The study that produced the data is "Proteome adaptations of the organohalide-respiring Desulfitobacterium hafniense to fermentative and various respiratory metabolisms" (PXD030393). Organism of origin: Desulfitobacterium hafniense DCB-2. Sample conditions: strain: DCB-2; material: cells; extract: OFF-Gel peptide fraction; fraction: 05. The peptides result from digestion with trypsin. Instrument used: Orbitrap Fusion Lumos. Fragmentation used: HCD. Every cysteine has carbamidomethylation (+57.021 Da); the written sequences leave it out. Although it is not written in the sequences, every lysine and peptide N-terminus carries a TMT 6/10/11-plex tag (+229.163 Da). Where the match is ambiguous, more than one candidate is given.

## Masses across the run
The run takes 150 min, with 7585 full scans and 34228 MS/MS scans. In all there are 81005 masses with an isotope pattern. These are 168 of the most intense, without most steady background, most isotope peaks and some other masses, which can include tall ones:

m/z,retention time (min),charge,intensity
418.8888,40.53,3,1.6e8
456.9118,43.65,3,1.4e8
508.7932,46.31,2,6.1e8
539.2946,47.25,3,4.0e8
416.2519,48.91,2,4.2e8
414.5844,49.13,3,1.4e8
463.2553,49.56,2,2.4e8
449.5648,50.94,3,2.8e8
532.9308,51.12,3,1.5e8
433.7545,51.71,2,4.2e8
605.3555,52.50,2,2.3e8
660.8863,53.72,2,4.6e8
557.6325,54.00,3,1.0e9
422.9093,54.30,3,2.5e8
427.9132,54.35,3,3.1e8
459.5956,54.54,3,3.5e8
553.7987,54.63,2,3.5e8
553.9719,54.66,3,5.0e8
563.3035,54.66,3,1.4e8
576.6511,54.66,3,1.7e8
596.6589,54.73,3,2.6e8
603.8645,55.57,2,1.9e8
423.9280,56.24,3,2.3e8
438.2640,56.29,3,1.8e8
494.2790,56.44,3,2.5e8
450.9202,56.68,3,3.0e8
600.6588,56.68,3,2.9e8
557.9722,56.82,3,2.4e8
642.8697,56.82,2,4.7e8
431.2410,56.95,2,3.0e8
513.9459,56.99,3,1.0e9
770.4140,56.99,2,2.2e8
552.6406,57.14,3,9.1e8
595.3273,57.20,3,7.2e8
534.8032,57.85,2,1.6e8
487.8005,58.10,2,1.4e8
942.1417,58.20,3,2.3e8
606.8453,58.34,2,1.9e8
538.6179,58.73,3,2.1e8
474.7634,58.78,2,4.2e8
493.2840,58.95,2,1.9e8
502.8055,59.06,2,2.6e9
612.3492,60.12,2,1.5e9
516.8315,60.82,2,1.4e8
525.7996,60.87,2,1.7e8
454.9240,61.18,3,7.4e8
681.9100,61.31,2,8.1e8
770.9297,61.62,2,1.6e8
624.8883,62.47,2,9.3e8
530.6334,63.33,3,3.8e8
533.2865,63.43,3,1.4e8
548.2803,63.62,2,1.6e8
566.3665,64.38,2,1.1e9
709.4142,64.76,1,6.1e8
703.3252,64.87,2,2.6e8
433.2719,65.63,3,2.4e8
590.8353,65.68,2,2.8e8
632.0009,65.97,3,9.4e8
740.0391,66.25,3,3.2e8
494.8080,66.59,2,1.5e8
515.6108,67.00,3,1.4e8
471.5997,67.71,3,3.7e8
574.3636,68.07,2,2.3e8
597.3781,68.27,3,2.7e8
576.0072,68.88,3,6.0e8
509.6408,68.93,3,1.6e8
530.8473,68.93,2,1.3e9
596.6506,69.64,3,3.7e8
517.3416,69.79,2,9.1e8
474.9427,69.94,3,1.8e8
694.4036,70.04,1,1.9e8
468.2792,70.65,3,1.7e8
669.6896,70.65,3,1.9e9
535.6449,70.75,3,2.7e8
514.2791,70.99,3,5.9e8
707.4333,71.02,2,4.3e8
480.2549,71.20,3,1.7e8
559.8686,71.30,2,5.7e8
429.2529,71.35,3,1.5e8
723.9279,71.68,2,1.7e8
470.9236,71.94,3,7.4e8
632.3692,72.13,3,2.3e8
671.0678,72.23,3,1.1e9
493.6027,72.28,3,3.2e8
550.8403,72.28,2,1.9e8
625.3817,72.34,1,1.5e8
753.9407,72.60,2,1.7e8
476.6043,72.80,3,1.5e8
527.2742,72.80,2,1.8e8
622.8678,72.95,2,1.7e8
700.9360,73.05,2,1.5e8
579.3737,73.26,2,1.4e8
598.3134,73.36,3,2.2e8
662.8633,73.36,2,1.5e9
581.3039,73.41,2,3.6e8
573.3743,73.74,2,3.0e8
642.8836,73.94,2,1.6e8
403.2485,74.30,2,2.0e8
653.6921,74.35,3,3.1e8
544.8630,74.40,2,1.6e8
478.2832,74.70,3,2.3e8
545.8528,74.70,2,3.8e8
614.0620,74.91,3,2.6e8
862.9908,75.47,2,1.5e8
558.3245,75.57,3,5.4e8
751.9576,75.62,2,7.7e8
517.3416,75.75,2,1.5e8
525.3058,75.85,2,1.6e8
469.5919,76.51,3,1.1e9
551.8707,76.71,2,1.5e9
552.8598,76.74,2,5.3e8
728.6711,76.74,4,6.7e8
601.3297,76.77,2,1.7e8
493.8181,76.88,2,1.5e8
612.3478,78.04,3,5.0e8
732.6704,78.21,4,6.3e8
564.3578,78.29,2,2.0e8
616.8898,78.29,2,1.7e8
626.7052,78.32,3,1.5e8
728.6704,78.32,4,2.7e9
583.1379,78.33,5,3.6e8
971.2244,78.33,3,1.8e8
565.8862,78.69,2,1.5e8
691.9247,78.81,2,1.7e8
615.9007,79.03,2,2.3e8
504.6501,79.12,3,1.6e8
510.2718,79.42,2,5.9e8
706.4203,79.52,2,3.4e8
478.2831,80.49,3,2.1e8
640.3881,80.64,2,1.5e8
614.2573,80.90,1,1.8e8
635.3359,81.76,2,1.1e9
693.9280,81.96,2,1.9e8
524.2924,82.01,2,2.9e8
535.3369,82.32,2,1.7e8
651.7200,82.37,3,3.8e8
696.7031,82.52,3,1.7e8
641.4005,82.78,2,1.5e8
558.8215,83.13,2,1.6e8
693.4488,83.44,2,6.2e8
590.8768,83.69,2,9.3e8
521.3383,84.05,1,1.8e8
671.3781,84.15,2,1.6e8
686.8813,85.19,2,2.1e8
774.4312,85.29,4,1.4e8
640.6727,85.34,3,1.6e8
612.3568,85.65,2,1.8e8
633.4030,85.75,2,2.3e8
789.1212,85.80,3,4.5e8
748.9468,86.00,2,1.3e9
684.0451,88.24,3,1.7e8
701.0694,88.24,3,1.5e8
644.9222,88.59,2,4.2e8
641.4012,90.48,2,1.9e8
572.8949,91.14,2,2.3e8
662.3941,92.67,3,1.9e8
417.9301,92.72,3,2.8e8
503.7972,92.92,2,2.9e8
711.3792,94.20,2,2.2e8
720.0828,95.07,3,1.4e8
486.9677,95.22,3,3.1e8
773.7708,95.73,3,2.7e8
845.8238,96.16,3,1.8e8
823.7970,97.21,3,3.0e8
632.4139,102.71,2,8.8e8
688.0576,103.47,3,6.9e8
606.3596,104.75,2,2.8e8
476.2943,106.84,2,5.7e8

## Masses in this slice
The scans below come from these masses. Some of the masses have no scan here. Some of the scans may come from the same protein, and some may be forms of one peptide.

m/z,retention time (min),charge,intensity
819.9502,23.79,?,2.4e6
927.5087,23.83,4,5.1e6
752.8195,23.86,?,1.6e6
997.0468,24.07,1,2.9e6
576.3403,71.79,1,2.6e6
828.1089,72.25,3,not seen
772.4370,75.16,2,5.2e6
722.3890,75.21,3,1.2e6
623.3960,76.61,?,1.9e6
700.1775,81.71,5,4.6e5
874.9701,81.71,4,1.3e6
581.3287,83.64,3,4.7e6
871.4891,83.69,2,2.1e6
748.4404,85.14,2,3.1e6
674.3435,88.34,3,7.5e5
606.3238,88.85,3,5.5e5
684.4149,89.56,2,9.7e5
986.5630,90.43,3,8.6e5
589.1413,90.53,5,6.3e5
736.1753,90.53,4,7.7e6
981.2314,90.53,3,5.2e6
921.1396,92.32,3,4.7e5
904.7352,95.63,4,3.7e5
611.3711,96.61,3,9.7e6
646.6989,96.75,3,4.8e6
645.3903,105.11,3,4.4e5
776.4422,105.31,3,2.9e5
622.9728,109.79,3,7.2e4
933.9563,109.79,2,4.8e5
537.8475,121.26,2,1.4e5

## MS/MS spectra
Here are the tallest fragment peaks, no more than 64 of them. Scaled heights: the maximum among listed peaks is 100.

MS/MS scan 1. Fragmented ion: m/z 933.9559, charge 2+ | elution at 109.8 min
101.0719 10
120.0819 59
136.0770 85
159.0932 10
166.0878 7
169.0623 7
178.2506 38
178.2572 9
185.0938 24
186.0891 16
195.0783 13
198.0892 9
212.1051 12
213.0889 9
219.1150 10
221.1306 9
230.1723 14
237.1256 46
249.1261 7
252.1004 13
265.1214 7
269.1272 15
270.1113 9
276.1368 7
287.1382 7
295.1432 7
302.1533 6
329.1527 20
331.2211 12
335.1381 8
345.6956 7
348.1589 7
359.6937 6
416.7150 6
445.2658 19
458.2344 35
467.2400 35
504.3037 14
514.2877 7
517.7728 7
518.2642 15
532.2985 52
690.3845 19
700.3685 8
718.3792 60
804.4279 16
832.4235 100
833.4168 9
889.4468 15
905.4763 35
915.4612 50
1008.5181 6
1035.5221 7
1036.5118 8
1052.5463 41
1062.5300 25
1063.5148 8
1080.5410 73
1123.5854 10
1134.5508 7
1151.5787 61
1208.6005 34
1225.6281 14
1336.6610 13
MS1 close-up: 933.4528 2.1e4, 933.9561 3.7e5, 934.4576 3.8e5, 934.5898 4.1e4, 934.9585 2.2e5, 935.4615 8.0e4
Top candidate: TNSWNTFAGQTTYF
ID confidence: almost certain
Other possibilities: none close
Source protein: Basic membrane lipoprotein (Dhaf_2259, B8FSS9)
Marked peaks: y1 (166.0878) | y2 (329.1527) | b1 (331.2211) | b2 (445.2658) | b3 (532.2985) | b4 (718.3792) | b5 (832.4235) | b7 (1080.5410) | b8 (1151.5787) | b9 (1208.6005) | b10 (1336.6610) | b3-H2O (514.2877) | b4-H2O (700.3685) | b6-H2O (915.4612) | b7-H2O (1062.5300) | b7-NH3 (1063.5148) | b8-NH3 (1134.5508) | a3 (504.3037) | a4 (690.3845) | a5 (804.4279) | a7 (1052.5463) | a8 (1123.5854) | int GQ (186.0891) | int FA (219.1150) | int TF-CO (221.1306) | int TY-CO (237.1256) | int TF (249.1261) | int TY (265.1214) | int GQT-H2O (269.1272) | int FAG (276.1368) | int GQT (287.1382) | imm(Q) (101.0719) | imm(F) (120.0819) | imm(Y) (136.0770) | imm(W) (159.0932) | intact tag (230.1723)

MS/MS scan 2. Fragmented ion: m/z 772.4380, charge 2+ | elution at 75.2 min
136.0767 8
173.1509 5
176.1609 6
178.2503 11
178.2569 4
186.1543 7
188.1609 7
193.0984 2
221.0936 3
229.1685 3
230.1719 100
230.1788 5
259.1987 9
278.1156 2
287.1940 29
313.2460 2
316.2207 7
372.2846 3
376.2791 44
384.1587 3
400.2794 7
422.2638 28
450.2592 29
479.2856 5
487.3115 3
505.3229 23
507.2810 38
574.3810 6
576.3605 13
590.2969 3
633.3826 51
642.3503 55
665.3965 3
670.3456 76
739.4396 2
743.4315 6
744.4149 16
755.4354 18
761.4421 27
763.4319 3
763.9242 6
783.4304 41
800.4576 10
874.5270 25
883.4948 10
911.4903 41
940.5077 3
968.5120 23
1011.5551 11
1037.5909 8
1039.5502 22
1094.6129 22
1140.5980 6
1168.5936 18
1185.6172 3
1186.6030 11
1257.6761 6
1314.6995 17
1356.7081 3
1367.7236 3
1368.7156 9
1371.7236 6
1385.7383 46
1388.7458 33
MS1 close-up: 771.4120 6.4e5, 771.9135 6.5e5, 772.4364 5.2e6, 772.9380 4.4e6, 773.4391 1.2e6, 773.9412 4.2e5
Top candidate: GYGYLQGAEK
ID confidence: almost certain
Other possibilities: none close
Source protein: Basic membrane lipoprotein (Dhaf_2259, B8FSS9)
Marked peaks: y1 (376.2791) | y2 (505.3229) | y3 (576.3605) | y4 (633.3826) | y5 (761.4421) | y6 (874.5270) | y7 (1037.5909) | y8 (1094.6129) | y9 (1257.6761) | b1 (287.1940) | b2 (450.2592) | b3 (507.2810) | b4 (670.3456) | b5 (783.4304) | b6 (911.4903) | b7 (968.5120) | b8 (1039.5502) | b9 (1168.5936) | y2-H2O (487.3115) | y5-H2O (743.4315) | y5-NH3 (744.4149) | a1 (259.1987) | a2 (422.2638) | a3 (479.2856) | a4 (642.3503) | a5 (755.4354) | a6 (883.4948) | a8 (1011.5551) | a9 (1140.5980) | prec-H2O 2+ (763.4319) | prec-NH3 2+ (763.9242) | int YG-CO (193.0984) | int YG (221.0936) | int YGY (384.1587) | imm(Y) (136.0767) | intact tag (230.1719)

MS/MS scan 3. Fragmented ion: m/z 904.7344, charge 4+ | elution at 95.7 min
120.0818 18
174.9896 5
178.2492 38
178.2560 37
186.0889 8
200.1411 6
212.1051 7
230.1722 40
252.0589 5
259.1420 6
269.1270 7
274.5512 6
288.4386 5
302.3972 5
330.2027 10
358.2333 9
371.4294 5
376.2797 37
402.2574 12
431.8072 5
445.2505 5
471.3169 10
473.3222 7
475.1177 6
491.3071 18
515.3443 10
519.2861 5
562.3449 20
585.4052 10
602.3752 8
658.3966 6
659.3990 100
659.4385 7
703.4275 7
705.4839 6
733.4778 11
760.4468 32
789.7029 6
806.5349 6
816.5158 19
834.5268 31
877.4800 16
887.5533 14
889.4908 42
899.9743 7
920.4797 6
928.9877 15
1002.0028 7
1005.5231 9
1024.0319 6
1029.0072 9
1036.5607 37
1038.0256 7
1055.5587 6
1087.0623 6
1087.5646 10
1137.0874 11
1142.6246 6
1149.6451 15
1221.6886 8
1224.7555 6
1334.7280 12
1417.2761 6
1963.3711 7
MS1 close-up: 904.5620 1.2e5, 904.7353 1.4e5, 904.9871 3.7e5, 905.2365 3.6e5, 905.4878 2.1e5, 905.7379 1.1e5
Top candidate: TALSTGEFIANVNNHGM(ox)AVVGQTANLTPADK
ID confidence: almost certain
Other possibilities: none close
Source protein: Pyrimidine-nucleoside phosphorylase (Dhaf_3447, B8FPN3)
Marked peaks: y1 (376.2797) | y2 (491.3071) | y3 (562.3449) | y4 (659.3990) | y4 2+ (330.2027) | y27 3+ (1005.5231) | b2 (402.2574) | b3 (515.3443) | b4 (602.3752) | b5 (703.4275) | b6 (760.4468) | b7 (889.4908) | b8 (1036.5607) | b9 (1149.6451) | b11 (1334.7280) | b15 2+ (899.9743) | b17 2+ (1002.0028) | b19 2+ (1087.0623) | b18-NH3 2+ (1029.0072) | int AN (186.0889) | imm(F) (120.0818) | intact tag (230.1722) | b19 2+ isotope (1087.5646)

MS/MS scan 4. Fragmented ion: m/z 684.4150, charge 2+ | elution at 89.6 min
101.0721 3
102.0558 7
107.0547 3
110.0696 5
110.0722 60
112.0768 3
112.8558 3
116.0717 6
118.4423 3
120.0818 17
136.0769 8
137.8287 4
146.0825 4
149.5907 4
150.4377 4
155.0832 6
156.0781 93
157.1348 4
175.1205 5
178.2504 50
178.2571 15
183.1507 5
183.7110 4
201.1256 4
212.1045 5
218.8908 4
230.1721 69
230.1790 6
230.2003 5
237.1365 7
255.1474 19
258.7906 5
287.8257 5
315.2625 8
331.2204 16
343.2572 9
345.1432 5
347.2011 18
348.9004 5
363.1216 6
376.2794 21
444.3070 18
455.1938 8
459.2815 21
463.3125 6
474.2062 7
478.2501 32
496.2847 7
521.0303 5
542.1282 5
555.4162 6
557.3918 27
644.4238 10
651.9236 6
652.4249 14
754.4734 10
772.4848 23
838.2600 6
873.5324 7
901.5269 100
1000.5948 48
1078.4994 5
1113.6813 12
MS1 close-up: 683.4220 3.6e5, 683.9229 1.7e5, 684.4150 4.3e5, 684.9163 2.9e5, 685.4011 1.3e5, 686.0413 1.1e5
Top candidate: TLLSQEVIVH
ID confidence: almost certain
Other possibilities: none close
Source protein: Peptidase M42 family protein (Dhaf_2768, B8FX73)
Marked peaks: y1 (156.0781) | y2 (255.1474) | b1 (331.2204) | b2 (444.3070) | b3 (557.3918) | b4 (644.4238) | b5 (772.4848) | b6 (901.5269) | b7 (1000.5948) | b8 (1113.6813) | y2-H2O (237.1365) | b5-H2O (754.4734) | a6 (873.5324) | int LS (201.1256) | int SQE (345.1432) | imm(Q) (101.0721) | imm(E) (102.0558) | imm(H) (110.0722) | intact tag (230.1721)

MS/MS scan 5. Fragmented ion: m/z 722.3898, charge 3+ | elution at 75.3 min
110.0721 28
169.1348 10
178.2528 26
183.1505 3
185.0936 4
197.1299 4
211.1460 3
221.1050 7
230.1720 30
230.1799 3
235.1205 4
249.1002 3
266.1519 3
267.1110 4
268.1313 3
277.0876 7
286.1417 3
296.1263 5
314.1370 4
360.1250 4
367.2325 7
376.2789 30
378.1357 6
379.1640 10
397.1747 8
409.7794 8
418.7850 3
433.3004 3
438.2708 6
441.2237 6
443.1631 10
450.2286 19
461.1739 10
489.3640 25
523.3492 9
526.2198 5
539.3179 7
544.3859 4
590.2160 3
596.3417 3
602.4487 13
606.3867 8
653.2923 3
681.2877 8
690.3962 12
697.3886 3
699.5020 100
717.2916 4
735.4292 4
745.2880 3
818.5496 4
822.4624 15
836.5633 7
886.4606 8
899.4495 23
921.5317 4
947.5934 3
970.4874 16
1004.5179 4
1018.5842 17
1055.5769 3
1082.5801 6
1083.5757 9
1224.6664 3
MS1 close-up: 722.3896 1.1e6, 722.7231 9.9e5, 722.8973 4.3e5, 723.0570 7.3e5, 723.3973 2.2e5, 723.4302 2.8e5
Top candidate: HATGTSN(deam)AIPVSEM(ox)FK
ID confidence: almost certain
Other possibilities: none close
Source protein: ABC transporter substrate-binding protein (Dhaf_1947, B8FR72)
Marked peaks: y1 (376.2789) | y2 (523.3492) | y5 (886.4606) | y7 (1082.5801) | b1 (367.2325) | b2 (438.2708) | b3 (539.3179) | b4 (596.3417) | b5 (697.3886) | b7 (899.4495) | b7 2+ (450.2286) | b8 (970.4874) | b9 (1083.5757) | y3-CH4SO (606.3867) | y4-CH4SO (735.4292) | y5-CH4SO (822.4624) | y6-CH4SO (921.5317) | y7-CH4SO (1018.5842) | b7-H2O 2+ (441.2237) | a9 (1055.5769) | imm(H) (110.0721) | intact tag (230.1720)

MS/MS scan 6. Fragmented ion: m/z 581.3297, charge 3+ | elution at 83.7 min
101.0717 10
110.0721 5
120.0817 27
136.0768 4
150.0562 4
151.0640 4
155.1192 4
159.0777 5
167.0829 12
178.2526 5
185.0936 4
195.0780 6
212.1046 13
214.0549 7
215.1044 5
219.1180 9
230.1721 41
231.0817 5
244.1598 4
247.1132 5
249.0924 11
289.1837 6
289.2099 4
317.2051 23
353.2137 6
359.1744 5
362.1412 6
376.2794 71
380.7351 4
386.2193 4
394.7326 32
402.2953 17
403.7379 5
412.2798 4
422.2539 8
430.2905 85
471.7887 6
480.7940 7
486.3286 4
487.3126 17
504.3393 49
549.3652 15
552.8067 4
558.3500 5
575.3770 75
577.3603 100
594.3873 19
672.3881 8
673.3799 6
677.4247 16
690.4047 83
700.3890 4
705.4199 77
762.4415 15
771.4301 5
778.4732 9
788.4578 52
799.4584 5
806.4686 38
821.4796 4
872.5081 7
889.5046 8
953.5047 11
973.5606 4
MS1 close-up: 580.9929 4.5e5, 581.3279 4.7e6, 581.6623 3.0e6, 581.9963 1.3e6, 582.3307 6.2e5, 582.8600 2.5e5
Top candidate: SIFQTM(ox)VDAQK
ID confidence: almost certain
Other possibilities: none close
Source protein: ABC transporter substrate-binding protein (Dhaf_1947, B8FR72)
Marked peaks: y1 (376.2794) | y2 (504.3393) | y3 (575.3770) | y4 (690.4047) | b1 (317.2051) | b2 (430.2905) | b3 (577.3603) | b4 (705.4199) | b5 (806.4686) | b6 (953.5047) | y2-H2O (486.3286) | y2-NH3 (487.3126) | y2-NH3 2+ (244.1598) | y3-NH3 (558.3500) | y4-H2O (672.3881) | y4-NH3 (673.3799) | y6-CH4SO (872.5081) | y7-CH4SO (973.5606) | b2-H2O (412.2798) | b5-H2O (788.4578) | b6-CH4SO (889.5046) | a1 (289.2099) | a2 (402.2953) | a3 (549.3652) | a4 (677.4247) | a5 (778.4732) | int VD (215.1044) | int M(ox)V-CO (219.1180) | int TM(ox)-H2O (231.0817) | int M(ox)V (247.1132) | int TM(ox) (249.0924) | int M(ox)VD (362.1412) | imm(Q) (101.0717) | imm(F) (120.0817) | intact tag (230.1721)

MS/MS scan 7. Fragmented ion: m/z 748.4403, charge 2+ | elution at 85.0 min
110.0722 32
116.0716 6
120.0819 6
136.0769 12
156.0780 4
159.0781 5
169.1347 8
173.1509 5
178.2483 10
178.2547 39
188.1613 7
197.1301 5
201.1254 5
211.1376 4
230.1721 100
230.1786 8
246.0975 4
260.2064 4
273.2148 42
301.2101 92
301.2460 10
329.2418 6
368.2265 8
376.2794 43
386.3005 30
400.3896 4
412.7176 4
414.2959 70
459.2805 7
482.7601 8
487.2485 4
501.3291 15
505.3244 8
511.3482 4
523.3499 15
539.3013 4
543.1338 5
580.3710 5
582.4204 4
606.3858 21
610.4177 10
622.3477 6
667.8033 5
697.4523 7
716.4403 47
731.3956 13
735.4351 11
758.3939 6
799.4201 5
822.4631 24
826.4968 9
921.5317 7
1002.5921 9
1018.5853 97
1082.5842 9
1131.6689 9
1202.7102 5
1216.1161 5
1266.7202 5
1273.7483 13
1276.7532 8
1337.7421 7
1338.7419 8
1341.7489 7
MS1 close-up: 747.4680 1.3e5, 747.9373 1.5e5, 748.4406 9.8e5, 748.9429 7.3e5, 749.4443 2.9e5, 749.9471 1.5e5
Compared with scan 5, the neutral mass is about 669.28 Da lighter. The peaks in common include that scan's y1, y2 and y7. Shifted by that mass: that scan's b8 to 301.2101 (b1 here), b9 to 414.2959 (b2 here).
Top candidate: AIPVSEM(ox)FK
ID confidence: almost certain
Other possibilities: none close
Source protein: ABC transporter substrate-binding protein (Dhaf_1947, B8FR72)
Marked peaks: y1 (376.2794) | y2 (523.3499) | y7 (1082.5842) | b1 (301.2101) | b2 (414.2959) | b3 (511.3482) | b4 (610.4177) | b5 (697.4523) | b6 (826.4968) | y3-CH4SO (606.3858) | y4-CH4SO (735.4351) | y5-CH4SO (822.4631) | y6-CH4SO (921.5317) | y7-CH4SO (1018.5853) | y8-CH4SO (1131.6689) | a1 (273.2148) | a2 (386.3005) | a4 (582.4204) | prec-CH4SO 2+ (716.4403) | imm(F) (120.0819) | intact tag (230.1721)

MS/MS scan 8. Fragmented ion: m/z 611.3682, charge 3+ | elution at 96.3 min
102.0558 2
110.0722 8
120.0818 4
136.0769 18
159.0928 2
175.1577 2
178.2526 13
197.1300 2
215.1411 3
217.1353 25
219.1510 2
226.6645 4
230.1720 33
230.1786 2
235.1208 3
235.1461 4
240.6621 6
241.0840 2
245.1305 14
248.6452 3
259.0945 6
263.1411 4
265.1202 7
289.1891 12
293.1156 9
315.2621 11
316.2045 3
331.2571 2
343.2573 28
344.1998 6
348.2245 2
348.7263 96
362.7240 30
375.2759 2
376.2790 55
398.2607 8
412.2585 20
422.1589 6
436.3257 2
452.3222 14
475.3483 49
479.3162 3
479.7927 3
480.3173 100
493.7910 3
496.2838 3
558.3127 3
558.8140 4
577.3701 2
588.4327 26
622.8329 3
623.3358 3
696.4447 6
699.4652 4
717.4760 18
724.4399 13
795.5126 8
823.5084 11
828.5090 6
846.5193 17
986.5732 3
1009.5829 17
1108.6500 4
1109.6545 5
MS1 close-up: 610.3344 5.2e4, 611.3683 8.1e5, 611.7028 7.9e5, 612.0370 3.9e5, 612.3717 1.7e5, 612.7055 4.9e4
Top candidate: IHPFVYEELVK
ID confidence: almost certain
Other possibilities: none close
Source protein: Peptidase M42 family protein (Dhaf_2768, B8FX73)
Marked peaks: y1 (376.2790) | y2 (475.3483) | y3 (588.4327) | y4 (717.4760) | y5 (846.5193) | y6 (1009.5829) | y7 (1108.6500) | b1 (343.2573) | b2 (480.3173) | b2 2+ (240.6621) | b3 (577.3701) | b3 2+ (289.1891) | b4 (724.4399) | b4 2+ (362.7240) | b5 (823.5084) | b5 2+ (412.2585) | b6 (986.5732) | b6 2+ (493.7910) | b7 2+ (558.3127) | b8 2+ (622.8329) | y4-H2O (699.4652) | y5-H2O (828.5090) | a1 (315.2621) | a2 (452.3222) | a4 (696.4447) | a5 (795.5126) | int PF-CO (217.1353) | int HP (235.1208) | int VY-CO (235.1461) | int EE-H2O (241.0840) | int PF (245.1305) | int EE (259.0945) | int VY (263.1411) | int YE-CO (265.1202) | int YE (293.1156) | int PFV (344.1998) | int YEE (422.1589) | imm(E) (102.0558) | imm(H) (110.0722) | imm(F) (120.0818) | imm(Y) (136.0769) | intact tag (230.1720) | b7 2+ isotope (558.8140) | b8 2+ isotope (623.3358) | y7 isotope (1109.6545)

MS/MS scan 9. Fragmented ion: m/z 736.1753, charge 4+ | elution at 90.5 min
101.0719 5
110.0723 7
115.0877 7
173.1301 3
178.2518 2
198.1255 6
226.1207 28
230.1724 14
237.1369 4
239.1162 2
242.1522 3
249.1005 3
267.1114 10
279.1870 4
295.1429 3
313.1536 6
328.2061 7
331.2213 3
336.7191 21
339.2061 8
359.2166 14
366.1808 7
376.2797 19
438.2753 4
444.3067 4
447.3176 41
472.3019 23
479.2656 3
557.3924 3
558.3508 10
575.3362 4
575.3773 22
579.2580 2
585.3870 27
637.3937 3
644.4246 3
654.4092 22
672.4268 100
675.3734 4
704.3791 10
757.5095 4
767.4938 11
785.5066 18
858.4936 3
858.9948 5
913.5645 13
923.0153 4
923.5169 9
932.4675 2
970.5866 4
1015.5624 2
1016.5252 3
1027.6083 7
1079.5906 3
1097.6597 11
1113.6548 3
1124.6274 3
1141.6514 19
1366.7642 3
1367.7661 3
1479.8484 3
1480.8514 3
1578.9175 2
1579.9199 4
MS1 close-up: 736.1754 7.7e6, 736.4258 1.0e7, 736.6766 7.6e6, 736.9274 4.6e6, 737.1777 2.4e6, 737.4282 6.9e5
Top candidate: ELISIQGGNPQIVHEPSQLPQAK
ID confidence: almost certain
Other possibilities: none close
Source protein: Pyrimidine-nucleoside phosphorylase (Dhaf_3447, B8FPN3)
Marked peaks: y1 (376.2797) | y2 (447.3176) | y3 (575.3773) | y4 (672.4268) | y4 2+ (336.7191) | y8 (1097.6597) | b1 (359.2166) | b2 (472.3019) | b3 (585.3870) | b5 (785.5066) | b6 (913.5645) | b7 (970.5866) | b8 (1027.6083) | b9 (1141.6514) | b11 (1366.7642) | b12 (1479.8484) | b13 (1578.9175) | b14 2+ (858.4936) | b15 2+ (923.0153) | y3-NH3 (558.3508) | y4-NH3 2+ (328.2061) | b4-H2O (654.4092) | b5-H2O (767.4938) | b9-NH3 (1124.6274) | a1 (331.2213) | a2 (444.3067) | a3 (557.3924) | a5 (757.5095) | a9 (1113.6548) | int PQ-CO (198.1255) | int PQ (226.1207) | int VH (237.1369) | int HE-CO (239.1162) | int IQ (242.1522) | int HE-H2O (249.1005) | int HE (267.1114) | int PSQ-H2O (295.1429) | int PSQ (313.1536) | int PQI (339.2061) | int VHE (366.1808) | int PQIV (438.2753) | int IVHE (479.2656) | int PQIVH (575.3362) | int PQIVHE (704.3791) | imm(Q) (101.0719) | imm(H) (110.0723) | intact tag (230.1724) | b14 2+ isotope (858.9948) | b11 isotope (1367.7661) | b12 isotope (1480.8514) | b13 isotope (1579.9199)

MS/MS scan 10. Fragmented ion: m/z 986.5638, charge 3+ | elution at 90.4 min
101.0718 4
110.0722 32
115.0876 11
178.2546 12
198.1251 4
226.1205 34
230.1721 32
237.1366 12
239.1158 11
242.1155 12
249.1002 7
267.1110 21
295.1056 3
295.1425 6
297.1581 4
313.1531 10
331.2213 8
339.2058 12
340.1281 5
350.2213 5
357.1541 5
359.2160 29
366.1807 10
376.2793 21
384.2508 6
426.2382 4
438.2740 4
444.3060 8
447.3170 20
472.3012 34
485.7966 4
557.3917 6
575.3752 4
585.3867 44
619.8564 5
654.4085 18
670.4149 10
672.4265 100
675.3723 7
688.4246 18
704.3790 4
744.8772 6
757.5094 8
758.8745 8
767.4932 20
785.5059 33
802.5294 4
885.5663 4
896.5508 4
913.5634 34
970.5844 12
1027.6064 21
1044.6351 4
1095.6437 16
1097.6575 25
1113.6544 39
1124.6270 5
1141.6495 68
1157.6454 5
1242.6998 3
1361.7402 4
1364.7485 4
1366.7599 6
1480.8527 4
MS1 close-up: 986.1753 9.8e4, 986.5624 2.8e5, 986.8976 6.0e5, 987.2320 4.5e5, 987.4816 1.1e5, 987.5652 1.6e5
Against scan 9, this peptide measures about 16.00 Da heavier. Shared peaks include scan 9's b6, b7, b8, b9, b11, y1, y2 and y3. Shifted by that mass: scan 9's y4 to 688.4246, y8 to 1113.6544.
Top candidate: ELISIQGGNPQIVHEPSQLP(ox)QAK
ID confidence: more likely than not
Other possibilities: none close
Source protein: Pyrimidine-nucleoside phosphorylase (Dhaf_3447, B8FPN3), if the peptide is right
Marked peaks: y1 (376.2793) | y2 (447.3170) | y3 (575.3752) | y4 (688.4246) | y8 (1113.6544) | y9 (1242.6998) | b1 (359.2160) | b2 (472.3012) | b3 (585.3867) | b5 (785.5059) | b6 (913.5634) | b7 (970.5844) | b8 (1027.6064) | b9 (1141.6495) | b11 (1366.7599) | y4-H2O (670.4149) | y8-H2O (1095.6437) | y10-H2O (1361.7402) | b4-H2O (654.4085) | b5-H2O (767.4932) | b9-NH3 (1124.6270) | a1 (331.2213) | a2 (444.3060) | a3 (557.3917) | a5 (757.5094) | a6 (885.5663) | int PQ-CO (198.1251) | int PQ (226.1205) | int VH (237.1366) | int HE-CO (239.1158) | int P(ox)Q (242.1155) | int HE-H2O (249.1002) | int HE (267.1110) | int PSQ-H2O (295.1425) | int PSQ (313.1531) | int PQI (339.2058) | int IVH (350.2213) | int QGGN (357.1541) | int VHE (366.1807) | int PSQL (426.2382) | int PQIV (438.2740) | int PQIVHE (704.3790) | imm(Q) (101.0718) | imm(H) (110.0722) | intact tag (230.1721)

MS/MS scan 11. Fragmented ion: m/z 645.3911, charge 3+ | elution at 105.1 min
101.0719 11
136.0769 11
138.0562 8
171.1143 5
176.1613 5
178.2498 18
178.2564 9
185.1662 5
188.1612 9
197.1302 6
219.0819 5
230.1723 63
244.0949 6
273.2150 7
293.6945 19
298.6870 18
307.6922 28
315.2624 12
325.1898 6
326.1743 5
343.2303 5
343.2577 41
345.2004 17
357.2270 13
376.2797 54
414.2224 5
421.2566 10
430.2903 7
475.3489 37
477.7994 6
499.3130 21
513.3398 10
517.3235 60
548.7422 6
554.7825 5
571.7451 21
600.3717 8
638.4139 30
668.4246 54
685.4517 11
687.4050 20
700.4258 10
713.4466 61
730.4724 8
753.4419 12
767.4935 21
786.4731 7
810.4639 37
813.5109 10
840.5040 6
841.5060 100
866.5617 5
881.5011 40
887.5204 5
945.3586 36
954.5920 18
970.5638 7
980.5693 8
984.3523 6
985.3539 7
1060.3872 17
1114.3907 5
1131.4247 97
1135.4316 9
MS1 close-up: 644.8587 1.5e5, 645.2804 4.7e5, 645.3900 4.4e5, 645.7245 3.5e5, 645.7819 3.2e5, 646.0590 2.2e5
Top candidate: ISSPVQLVAGDYVK
ID confidence: almost certain
Other possibilities: none close
Source protein: FHA domain containing protein (Dhaf_3848, B8FS76)
Marked peaks: y1 (376.2797) | y2 (475.3489) | y3 (638.4139) | y4 (753.4419) | y5 (810.4639) | y6 (881.5011) | y7 (980.5693) | b1 (343.2577) | b2 (430.2903) | b3 (517.3235) | b5 (713.4466) | b6 (841.5060) | b7 (954.5920) | b3-H2O (499.3130) | a1 (315.2624) | a5 (685.4517) | a6 (813.5109) | int VA (171.1143) | int PV (197.1302) | int AGD (244.0949) | int PVQ (325.1898) | imm(Q) (101.0719) | imm(Y) (136.0769) | intact tag (230.1723)

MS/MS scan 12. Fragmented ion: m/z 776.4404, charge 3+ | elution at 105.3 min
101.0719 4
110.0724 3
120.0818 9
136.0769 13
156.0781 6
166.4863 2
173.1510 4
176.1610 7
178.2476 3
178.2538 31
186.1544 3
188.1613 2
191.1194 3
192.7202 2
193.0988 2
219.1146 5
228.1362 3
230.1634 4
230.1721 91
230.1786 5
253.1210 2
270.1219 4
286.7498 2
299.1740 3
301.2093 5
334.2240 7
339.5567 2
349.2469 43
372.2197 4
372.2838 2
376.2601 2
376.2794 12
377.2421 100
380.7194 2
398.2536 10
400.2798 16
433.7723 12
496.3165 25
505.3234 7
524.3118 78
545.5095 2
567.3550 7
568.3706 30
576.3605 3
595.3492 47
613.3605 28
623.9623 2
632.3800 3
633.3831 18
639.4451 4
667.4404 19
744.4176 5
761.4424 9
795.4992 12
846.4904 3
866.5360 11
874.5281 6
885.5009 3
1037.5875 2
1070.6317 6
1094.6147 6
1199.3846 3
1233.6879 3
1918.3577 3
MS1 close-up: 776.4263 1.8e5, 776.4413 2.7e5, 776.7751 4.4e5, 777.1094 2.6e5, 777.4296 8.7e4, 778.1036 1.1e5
Against scan 2, the neutral mass is about 783.44 Da heavier. The peaks in common include scan 2's y1, y2, y3, y4, y5, y6, y7 and y8. Moved by the same mass: that scan's b1 to 1070.6317 (b9 here), b2 to 1233.6879 (b10 here).
Top candidate: AVPAVQAFGYGYLQGAEK
ID confidence: almost certain
Other possibilities: none close
Source protein: Basic membrane lipoprotein (Dhaf_2259, B8FSS9)
Marked peaks: y1 (376.2794) | y2 (505.3234) | y3 (576.3605) | y4 (633.3831) | y5 (761.4424) | y6 (874.5281) | y7 (1037.5875) | y8 (1094.6147) | b1 (301.2093) | b2 (400.2798) | b4 (568.3706) | b5 (667.4404) | b6 (795.4992) | b7 (866.5360) | b9 (1070.6317) | b10 (1233.6879) | y5-NH3 (744.4176) | y5-H2O 2+ (372.2197) | a2 (372.2838) | a5 (639.4451) | int AVQ (299.1740) | imm(Q) (101.0719) | imm(F) (120.0818) | imm(Y) (136.0769) | intact tag (230.1721)

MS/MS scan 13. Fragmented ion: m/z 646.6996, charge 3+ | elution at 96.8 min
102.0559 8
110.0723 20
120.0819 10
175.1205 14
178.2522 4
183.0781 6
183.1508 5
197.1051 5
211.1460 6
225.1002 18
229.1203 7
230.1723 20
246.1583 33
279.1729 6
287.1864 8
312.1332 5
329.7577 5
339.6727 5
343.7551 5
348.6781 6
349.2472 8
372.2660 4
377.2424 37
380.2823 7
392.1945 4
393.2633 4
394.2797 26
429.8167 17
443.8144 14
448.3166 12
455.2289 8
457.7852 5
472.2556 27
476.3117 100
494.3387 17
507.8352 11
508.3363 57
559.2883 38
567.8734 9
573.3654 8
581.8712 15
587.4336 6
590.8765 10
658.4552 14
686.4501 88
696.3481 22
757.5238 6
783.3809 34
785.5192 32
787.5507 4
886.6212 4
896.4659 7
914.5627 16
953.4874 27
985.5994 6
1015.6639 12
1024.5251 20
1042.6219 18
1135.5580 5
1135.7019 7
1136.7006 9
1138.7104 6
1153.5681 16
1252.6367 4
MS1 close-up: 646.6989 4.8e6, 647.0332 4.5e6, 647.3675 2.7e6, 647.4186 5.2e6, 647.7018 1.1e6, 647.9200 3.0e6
Top candidate: KLSSIMEDNRMR
ID confidence: about even
Other possibilities: none close
Source protein: ABC-2 type transporter transmembrane domain-containing protein (DSY1034, Q24YR9), if the peptide is right
Marked peaks: y1 (175.1205) | b1 (587.4336) | b3 (787.5507) | b3 2+ (394.2797) | b5 2+ (494.3387) | imm(E) (102.0559) | intact tag (230.1723)

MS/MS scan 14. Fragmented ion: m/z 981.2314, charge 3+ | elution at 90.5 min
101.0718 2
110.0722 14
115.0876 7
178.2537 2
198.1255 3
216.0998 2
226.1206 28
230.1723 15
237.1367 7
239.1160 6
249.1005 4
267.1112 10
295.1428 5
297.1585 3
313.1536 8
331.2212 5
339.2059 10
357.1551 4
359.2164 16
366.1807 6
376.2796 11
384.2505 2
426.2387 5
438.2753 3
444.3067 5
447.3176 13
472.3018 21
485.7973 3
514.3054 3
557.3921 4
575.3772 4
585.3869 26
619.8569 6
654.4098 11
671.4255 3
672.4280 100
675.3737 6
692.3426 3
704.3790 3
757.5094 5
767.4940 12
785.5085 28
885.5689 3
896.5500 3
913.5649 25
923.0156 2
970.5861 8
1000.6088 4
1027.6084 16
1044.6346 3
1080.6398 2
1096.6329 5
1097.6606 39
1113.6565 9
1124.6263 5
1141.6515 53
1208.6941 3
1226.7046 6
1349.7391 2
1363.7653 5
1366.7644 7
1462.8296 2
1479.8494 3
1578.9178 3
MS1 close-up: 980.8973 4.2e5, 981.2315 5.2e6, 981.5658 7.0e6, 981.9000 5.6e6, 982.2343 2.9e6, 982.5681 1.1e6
The same neutral mass as scan 9, in a different charge state and at about the same time. Recurring here: scan 9's b12, b13, b15 2+, y1, y2, y3, y4 and y8.
Top candidate: ELISIQGGNPQIVHEPSQLPQAK
ID confidence: almost certain
Other possibilities: none close
Source protein: Pyrimidine-nucleoside phosphorylase (Dhaf_3447, B8FPN3)
Marked peaks: y1 (376.2796) | y2 (447.3176) | y3 (575.3772) | y4 (672.4280) | y7 (1000.6088) | y8 (1097.6606) | y9 (1226.7046) | y10 (1363.7653) | y11 (1462.8296) | b1 (359.2164) | b2 (472.3018) | b3 (585.3869) | b5 (785.5085) | b6 (913.5649) | b7 (970.5861) | b8 (1027.6084) | b9 (1141.6515) | b11 (1366.7644) | b12 (1479.8494) | b13 (1578.9178) | b15 2+ (923.0156) | y6-NH3 (896.5500) | y8-NH3 (1080.6398) | y9-H2O (1208.6941) | b4-H2O (654.4098) | b5-H2O (767.4940) | b9-NH3 (1124.6263) | b11-NH3 (1349.7391) | a1 (331.2212) | a2 (444.3067) | a3 (557.3921) | a5 (757.5094) | a6 (885.5689) | a9 (1113.6565) | int PQ-CO (198.1255) | int SQ (216.0998) | int PQ (226.1206) | int VH (237.1367) | int HE-CO (239.1160) | int HE-H2O (249.1005) | int HE (267.1112) | int PSQ-H2O (295.1428) | int PQA (297.1585) | int PSQ (313.1536) | int PQI (339.2059) | int QGGN (357.1551) | int VHE (366.1807) | int PSQL (426.2387) | int PQIV (438.2753) | int PQIVHE (704.3790) | imm(Q) (101.0718) | imm(H) (110.0722) | intact tag (230.1723)

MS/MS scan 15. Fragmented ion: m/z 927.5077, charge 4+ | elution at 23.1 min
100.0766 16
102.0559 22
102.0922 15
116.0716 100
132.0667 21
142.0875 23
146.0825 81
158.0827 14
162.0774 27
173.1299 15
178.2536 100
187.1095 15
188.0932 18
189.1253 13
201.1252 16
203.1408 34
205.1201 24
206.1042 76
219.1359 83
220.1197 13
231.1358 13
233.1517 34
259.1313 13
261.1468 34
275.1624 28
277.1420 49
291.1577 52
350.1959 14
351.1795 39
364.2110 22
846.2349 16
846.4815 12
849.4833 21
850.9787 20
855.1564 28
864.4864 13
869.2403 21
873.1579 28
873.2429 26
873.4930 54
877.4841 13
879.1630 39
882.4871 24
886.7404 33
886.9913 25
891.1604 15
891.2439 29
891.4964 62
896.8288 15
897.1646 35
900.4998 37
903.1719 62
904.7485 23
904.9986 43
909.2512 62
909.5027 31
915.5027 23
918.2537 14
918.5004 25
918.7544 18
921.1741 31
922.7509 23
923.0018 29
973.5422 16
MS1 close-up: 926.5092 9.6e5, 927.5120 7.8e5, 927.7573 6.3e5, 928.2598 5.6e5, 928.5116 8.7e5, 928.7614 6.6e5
Top candidate: no peptide assigned

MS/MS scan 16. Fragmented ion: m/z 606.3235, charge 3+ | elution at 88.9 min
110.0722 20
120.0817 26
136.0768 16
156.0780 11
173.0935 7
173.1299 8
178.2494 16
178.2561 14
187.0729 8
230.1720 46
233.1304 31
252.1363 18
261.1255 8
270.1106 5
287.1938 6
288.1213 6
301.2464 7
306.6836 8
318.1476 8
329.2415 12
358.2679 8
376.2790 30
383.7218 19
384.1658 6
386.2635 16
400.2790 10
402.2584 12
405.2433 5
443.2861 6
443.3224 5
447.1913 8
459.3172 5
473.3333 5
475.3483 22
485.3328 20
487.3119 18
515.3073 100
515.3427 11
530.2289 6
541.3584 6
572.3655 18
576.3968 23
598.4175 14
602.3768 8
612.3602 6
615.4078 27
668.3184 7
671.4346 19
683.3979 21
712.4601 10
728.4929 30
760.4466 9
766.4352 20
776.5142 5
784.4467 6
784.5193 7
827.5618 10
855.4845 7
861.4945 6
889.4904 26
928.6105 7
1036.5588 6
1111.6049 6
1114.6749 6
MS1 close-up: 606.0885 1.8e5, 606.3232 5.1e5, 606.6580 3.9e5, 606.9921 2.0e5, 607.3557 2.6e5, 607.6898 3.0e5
Relative to scan 3, this peptide measures about 1798.96 Da lighter. Recurring here: that scan's b2, b3, b4, b6, b7 and b8.
Top candidate: TALSTGEFIANVNNH
ID confidence: highly likely
Other possibilities: none close
Source protein: Pyrimidine-nucleoside phosphorylase (Dhaf_3447, B8FPN3)
Marked peaks: y1 (156.0780) | y3 (384.1658) | y6 (668.3184) | b2 (402.2584) | b3 (515.3427) | b4 (602.3768) | b6 (760.4466) | b7 (889.4904) | b8 (1036.5588) | a7 (861.4945) | imm(H) (110.0722) | imm(F) (120.0817) | intact tag (230.1720)

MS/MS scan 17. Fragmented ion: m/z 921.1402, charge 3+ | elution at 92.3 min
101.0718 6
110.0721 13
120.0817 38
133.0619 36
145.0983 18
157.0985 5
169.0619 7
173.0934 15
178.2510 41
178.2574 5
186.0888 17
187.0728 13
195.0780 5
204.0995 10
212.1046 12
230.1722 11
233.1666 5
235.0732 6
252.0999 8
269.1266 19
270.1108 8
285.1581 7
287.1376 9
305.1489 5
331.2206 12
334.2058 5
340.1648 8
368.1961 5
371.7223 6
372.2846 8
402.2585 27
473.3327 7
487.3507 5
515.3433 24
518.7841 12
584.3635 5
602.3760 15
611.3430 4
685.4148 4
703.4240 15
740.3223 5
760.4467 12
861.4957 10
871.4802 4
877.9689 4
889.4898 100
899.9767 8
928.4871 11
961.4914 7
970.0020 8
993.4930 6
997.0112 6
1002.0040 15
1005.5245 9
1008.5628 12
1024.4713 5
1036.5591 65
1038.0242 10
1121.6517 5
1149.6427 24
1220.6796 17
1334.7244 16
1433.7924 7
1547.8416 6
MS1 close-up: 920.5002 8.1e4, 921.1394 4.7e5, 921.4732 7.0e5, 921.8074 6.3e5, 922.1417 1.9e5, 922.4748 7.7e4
Compared with scan 3, the neutral mass is about 854.51 Da lighter. The peaks in common include scan 3's b5, b6, b7, b8, b9, b11, b15 2+ and b17 2+.
Top candidate: TALSTGEFIANVNNHGM(ox)AVVGQTAN
ID confidence: almost certain
Other possibilities: none close
Source protein: Pyrimidine-nucleoside phosphorylase (Dhaf_3447, B8FPN3)
Marked peaks: y1 (133.0619) | y2 (204.0995) | y3 (305.1489) | b1 (331.2206) | b2 (402.2585) | b3 (515.3433) | b4 (602.3760) | b5 (703.4240) | b6 (760.4467) | b7 (889.4898) | b8 (1036.5591) | b9 (1149.6427) | b10 (1220.6796) | b11 (1334.7244) | b12 (1433.7924) | b13 (1547.8416) | b15 2+ (899.9767) | b16 2+ (928.4871) | b17 2+ (1002.0040) | y2-H2O (186.0888) | y2-NH3 (187.0728) | y3-H2O (287.1376) | b4-H2O (584.3635) | b5-H2O (685.4148) | b7-H2O (871.4802) | b17-NH3 2+ (993.4930) | a3 (487.3507) | a7 (861.4957) | a8 (1008.5628) | a9 (1121.6517) | int TA-CO (145.0983) | int VG (157.0985) | int TA (173.0934) | int ANV (285.1581) | imm(Q) (101.0718) | imm(H) (110.0721) | imm(F) (120.0817) | intact tag (230.1722)

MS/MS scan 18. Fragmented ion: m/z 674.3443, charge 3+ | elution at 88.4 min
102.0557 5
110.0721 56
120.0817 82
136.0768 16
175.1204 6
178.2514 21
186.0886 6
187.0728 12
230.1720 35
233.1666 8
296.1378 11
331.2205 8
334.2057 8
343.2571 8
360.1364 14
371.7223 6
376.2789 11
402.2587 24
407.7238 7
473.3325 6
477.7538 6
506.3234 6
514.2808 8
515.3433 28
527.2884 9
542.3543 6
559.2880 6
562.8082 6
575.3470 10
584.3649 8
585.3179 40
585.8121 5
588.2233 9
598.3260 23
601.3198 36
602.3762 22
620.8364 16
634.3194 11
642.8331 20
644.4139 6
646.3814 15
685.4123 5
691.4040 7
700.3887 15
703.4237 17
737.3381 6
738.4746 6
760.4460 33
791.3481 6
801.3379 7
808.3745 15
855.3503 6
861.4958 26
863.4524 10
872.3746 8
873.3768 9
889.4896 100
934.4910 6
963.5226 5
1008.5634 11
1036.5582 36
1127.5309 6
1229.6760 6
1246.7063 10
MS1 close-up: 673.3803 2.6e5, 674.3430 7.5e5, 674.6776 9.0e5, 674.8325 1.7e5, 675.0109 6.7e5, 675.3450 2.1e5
Relative to scan 17, this peptide measures about 740.39 Da lighter. Recurring here: scan 17's b1, b2, b3, b4, b5, b6, b7 and b8.
Top candidate: TALSTGEFIANVNNHGM(ox)
ID confidence: about even
Other possibilities: TALSTGEFIANVNNH(ox)GM [about even]
The fragments leave the site open.
Source protein: Pyrimidine-nucleoside phosphorylase (Dhaf_3447, B8FPN3)
Marked peaks (top candidate): y3 (360.1364) | y5 (588.2233) | y7 (801.3379) | y8 (872.3746) | b1 (331.2205) | b2 (402.2587) | b3 (515.3433) | b4 (602.3762) | b5 (703.4237) | b6 (760.4460) | b7 (889.4896) | b8 (1036.5582) | y3-CH4SO (296.1378) | y7-CH4SO (737.3381) | y8-CH4SO (808.3745) | y8-NH3 (855.3503) | b4-H2O (584.3649) | b5-H2O (685.4123) | a7 (861.4958) | a8 (1008.5634) | int AN (186.0886) | int GE (187.0728) | imm(E) (102.0557) | imm(H) (110.0721) | imm(F) (120.0817) | intact tag (230.1720) | y8 isotope (873.3768)

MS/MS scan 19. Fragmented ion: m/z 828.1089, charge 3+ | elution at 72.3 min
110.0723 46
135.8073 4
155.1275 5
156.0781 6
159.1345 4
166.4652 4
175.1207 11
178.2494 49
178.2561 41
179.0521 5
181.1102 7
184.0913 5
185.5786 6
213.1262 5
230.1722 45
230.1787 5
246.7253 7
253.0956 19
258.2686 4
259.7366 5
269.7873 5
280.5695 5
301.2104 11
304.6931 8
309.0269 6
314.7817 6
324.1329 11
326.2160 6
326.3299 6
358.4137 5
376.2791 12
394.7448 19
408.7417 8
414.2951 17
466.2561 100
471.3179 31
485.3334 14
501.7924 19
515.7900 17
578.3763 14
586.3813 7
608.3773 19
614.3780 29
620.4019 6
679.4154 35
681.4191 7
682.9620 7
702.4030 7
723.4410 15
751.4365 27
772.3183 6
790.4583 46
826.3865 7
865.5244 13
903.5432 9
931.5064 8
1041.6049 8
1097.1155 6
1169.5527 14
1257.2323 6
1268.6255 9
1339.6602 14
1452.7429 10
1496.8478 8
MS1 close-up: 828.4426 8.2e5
Top candidate: LQHAHDVIAVSTTQEEVGYR
ID confidence: almost certain
Other possibilities: none close
Source protein: Peptidase M42 family protein (Dhaf_2768, B8FX73)
Marked peaks: y1 (175.1207) | y10 (1169.5527) | y11 (1268.6255) | y12 (1339.6602) | y13 (1452.7429) | b2 (471.3179) | b3 (608.3773) | b3 2+ (304.6931) | b4 (679.4154) | b5 2+ (408.7417) | b6 (931.5064) | b6 2+ (466.2561) | b7 2+ (515.7900) | int AHD (324.1329) | imm(H) (110.0723) | intact tag (230.1722)

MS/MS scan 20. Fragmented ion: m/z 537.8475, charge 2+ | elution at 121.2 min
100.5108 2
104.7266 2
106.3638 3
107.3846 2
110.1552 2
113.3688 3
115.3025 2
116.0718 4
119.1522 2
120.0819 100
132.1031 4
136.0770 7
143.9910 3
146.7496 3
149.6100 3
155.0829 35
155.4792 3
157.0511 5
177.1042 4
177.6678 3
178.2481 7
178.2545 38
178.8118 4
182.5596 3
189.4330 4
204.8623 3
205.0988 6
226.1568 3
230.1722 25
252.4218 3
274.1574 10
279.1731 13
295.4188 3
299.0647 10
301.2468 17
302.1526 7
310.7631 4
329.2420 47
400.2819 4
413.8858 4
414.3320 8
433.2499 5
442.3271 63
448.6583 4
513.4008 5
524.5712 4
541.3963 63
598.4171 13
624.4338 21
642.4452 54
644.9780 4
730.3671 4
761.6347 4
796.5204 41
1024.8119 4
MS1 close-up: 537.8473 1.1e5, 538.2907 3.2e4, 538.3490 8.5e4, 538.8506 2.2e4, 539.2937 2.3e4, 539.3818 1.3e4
Top candidate: VIVTPGFL
ID confidence: almost certain
Other possibilities: none close
Source protein: Basic membrane lipoprotein (Dhaf_2259, B8FSS9)
Marked peaks: y1 (132.1031) | y2 (279.1731) | y4 (433.2499) | b1 (329.2420) | b2 (442.3271) | b3 (541.3963) | b4 (642.4452) | b6 (796.5204) | b4-H2O (624.4338) | a1 (301.2468) | a2 (414.3320) | a3 (513.4008) | int PG (155.0829) | int GF-CO (177.1042) | int GF (205.0988) | int PGF (302.1526) | imm(F) (120.0819) | intact tag (230.1722)

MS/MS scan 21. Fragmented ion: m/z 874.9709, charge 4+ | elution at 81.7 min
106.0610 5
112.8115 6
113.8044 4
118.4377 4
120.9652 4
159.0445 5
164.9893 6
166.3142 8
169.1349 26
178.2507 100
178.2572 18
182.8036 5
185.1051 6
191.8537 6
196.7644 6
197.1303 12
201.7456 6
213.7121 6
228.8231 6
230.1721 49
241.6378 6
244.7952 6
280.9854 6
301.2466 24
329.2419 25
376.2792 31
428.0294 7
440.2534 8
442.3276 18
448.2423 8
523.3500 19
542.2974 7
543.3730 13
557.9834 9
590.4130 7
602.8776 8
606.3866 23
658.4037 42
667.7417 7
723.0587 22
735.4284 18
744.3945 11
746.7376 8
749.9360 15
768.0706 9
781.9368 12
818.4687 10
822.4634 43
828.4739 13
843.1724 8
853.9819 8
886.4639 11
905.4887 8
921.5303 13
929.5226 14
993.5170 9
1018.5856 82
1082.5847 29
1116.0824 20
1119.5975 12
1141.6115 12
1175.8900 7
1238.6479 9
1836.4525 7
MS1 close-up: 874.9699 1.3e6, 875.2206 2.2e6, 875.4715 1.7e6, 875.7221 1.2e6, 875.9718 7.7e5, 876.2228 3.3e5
Compared with scan 7, this peptide measures about 2000.99 Da heavier. Recurring here: that scan's y1, y2 and y7.
Top candidate: VITDM(ox)STPDKHATGTSNAIPVSEM(ox)FK
ID confidence: highly likely
Other possibilities: none close
Source protein: ABC transporter substrate-binding protein (Dhaf_1947, B8FR72)
Marked peaks: y1 (376.2792) | y2 (523.3500) | y5 (886.4639) | y7 (1082.5847) | b1 (329.2419) | b2 (442.3276) | b3 (543.3730) | b4 (658.4037) | b7 (993.5170) | b10 2+ (781.9368) | b17 2+ (1116.0824) | b17 3+ (744.3945) | b18 3+ (768.0706) | y3-CH4SO (606.3866) | y4-CH4SO (735.4284) | y5-CH4SO (822.4634) | y6-CH4SO (921.5303) | y7-CH4SO (1018.5856) | b6-CH4SO (828.4739) | b7-CH4SO (929.5226) | b9-CH4SO (1141.6115) | a1 (301.2466) | intact tag (230.1721)

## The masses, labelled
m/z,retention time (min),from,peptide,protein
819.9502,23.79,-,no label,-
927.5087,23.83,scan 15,no label,-
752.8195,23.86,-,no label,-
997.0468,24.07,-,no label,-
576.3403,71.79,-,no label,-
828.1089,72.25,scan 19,LQHAHDVIAVSTTQEEVGYR,Peptidase M42 family protein (B8FX73)
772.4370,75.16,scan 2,GYGYLQGAEK,Basic membrane lipoprotein (B8FSS9)
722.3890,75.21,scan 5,HATGTSN(deam)AIPVSEM(ox)FK,ABC transporter substrate-binding protein (B8FR72)
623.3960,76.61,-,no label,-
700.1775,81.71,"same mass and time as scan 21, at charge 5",VITDM(ox)STPDKHATGTSNAIPVSEM(ox)FK,ABC transporter substrate-binding protein (B8FR72)
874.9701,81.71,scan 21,VITDM(ox)STPDKHATGTSNAIPVSEM(ox)FK,ABC transporter substrate-binding protein (B8FR72)
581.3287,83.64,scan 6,SIFQTM(ox)VDAQK,ABC transporter substrate-binding protein (B8FR72)
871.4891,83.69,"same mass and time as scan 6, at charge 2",SIFQTM(ox)VDAQK,ABC transporter substrate-binding protein (B8FR72)
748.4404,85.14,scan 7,AIPVSEM(ox)FK,ABC transporter substrate-binding protein (B8FR72)
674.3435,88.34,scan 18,TALSTGEFIANVNNHGM(ox) (site uncertain),Pyrimidine-nucleoside phosphorylase (B8FPN3)
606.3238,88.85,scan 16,TALSTGEFIANVNNH,Pyrimidine-nucleoside phosphorylase (B8FPN3)
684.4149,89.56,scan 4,TLLSQEVIVH,Peptidase M42 family protein (B8FX73)
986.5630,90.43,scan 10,ELISIQGGNPQIVHEPSQLP(ox)QAK (uncertain),"Pyrimidine-nucleoside phosphorylase (B8FPN3), if the peptide is right"
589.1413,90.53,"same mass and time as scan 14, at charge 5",ELISIQGGNPQIVHEPSQLPQAK,Pyrimidine-nucleoside phosphorylase (B8FPN3)
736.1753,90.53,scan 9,ELISIQGGNPQIVHEPSQLPQAK,Pyrimidine-nucleoside phosphorylase (B8FPN3)
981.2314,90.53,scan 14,ELISIQGGNPQIVHEPSQLPQAK,Pyrimidine-nucleoside phosphorylase (B8FPN3)
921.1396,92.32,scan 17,TALSTGEFIANVNNHGM(ox)AVVGQTAN,Pyrimidine-nucleoside phosphorylase (B8FPN3)
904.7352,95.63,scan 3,TALSTGEFIANVNNHGM(ox)AVVGQTANLTPADK,Pyrimidine-nucleoside phosphorylase (B8FPN3)
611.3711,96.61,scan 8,IHPFVYEELVK,Peptidase M42 family protein (B8FX73)
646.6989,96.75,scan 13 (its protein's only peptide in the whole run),KLSSIMEDNRMR (only a guess),"ABC-2 type transporter transmembrane domain-containing protein (Q24YR9), if the peptide is right (rests on one peptide)"
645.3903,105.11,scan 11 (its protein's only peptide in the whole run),ISSPVQLVAGDYVK,FHA domain containing protein (B8FS76) (rests on one peptide)
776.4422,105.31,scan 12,AVPAVQAFGYGYLQGAEK,Basic membrane lipoprotein (B8FSS9)
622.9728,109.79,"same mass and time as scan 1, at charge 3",TNSWNTFAGQTTYF,Basic membrane lipoprotein (B8FSS9)
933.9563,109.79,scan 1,TNSWNTFAGQTTYF,Basic membrane lipoprotein (B8FSS9)
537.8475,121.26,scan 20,VIVTPGFL,Basic membrane lipoprotein (B8FSS9)

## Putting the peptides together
- Scans 1, 2, 12 and 20: 4 peptides of Basic membrane lipoprotein (Dhaf_2259, B8FSS9). These scans cover residues 106-113, 184-201 and 302-315 of its 394 residues.
- Scans 3, 9, 14, 16, 17 and 18: 5 peptides of Pyrimidine-nucleoside phosphorylase (Dhaf_3447, B8FPN3). These scans cover residues 132-162 and 311-333 of its 430 residues. Scan 10 may belong here too.
- Scans 4, 8 and 19: 3 peptides of Peptidase M42 family protein (Dhaf_2768, B8FX73). These scans cover residues 99-108, 197-216 and 263-273 of its 353 residues.
- Scans 5, 6, 7 and 21: 4 peptides of ABC transporter substrate-binding protein (Dhaf_1947, B8FR72). These scans cover residues 85-95 and 131-156 of its 327 residues.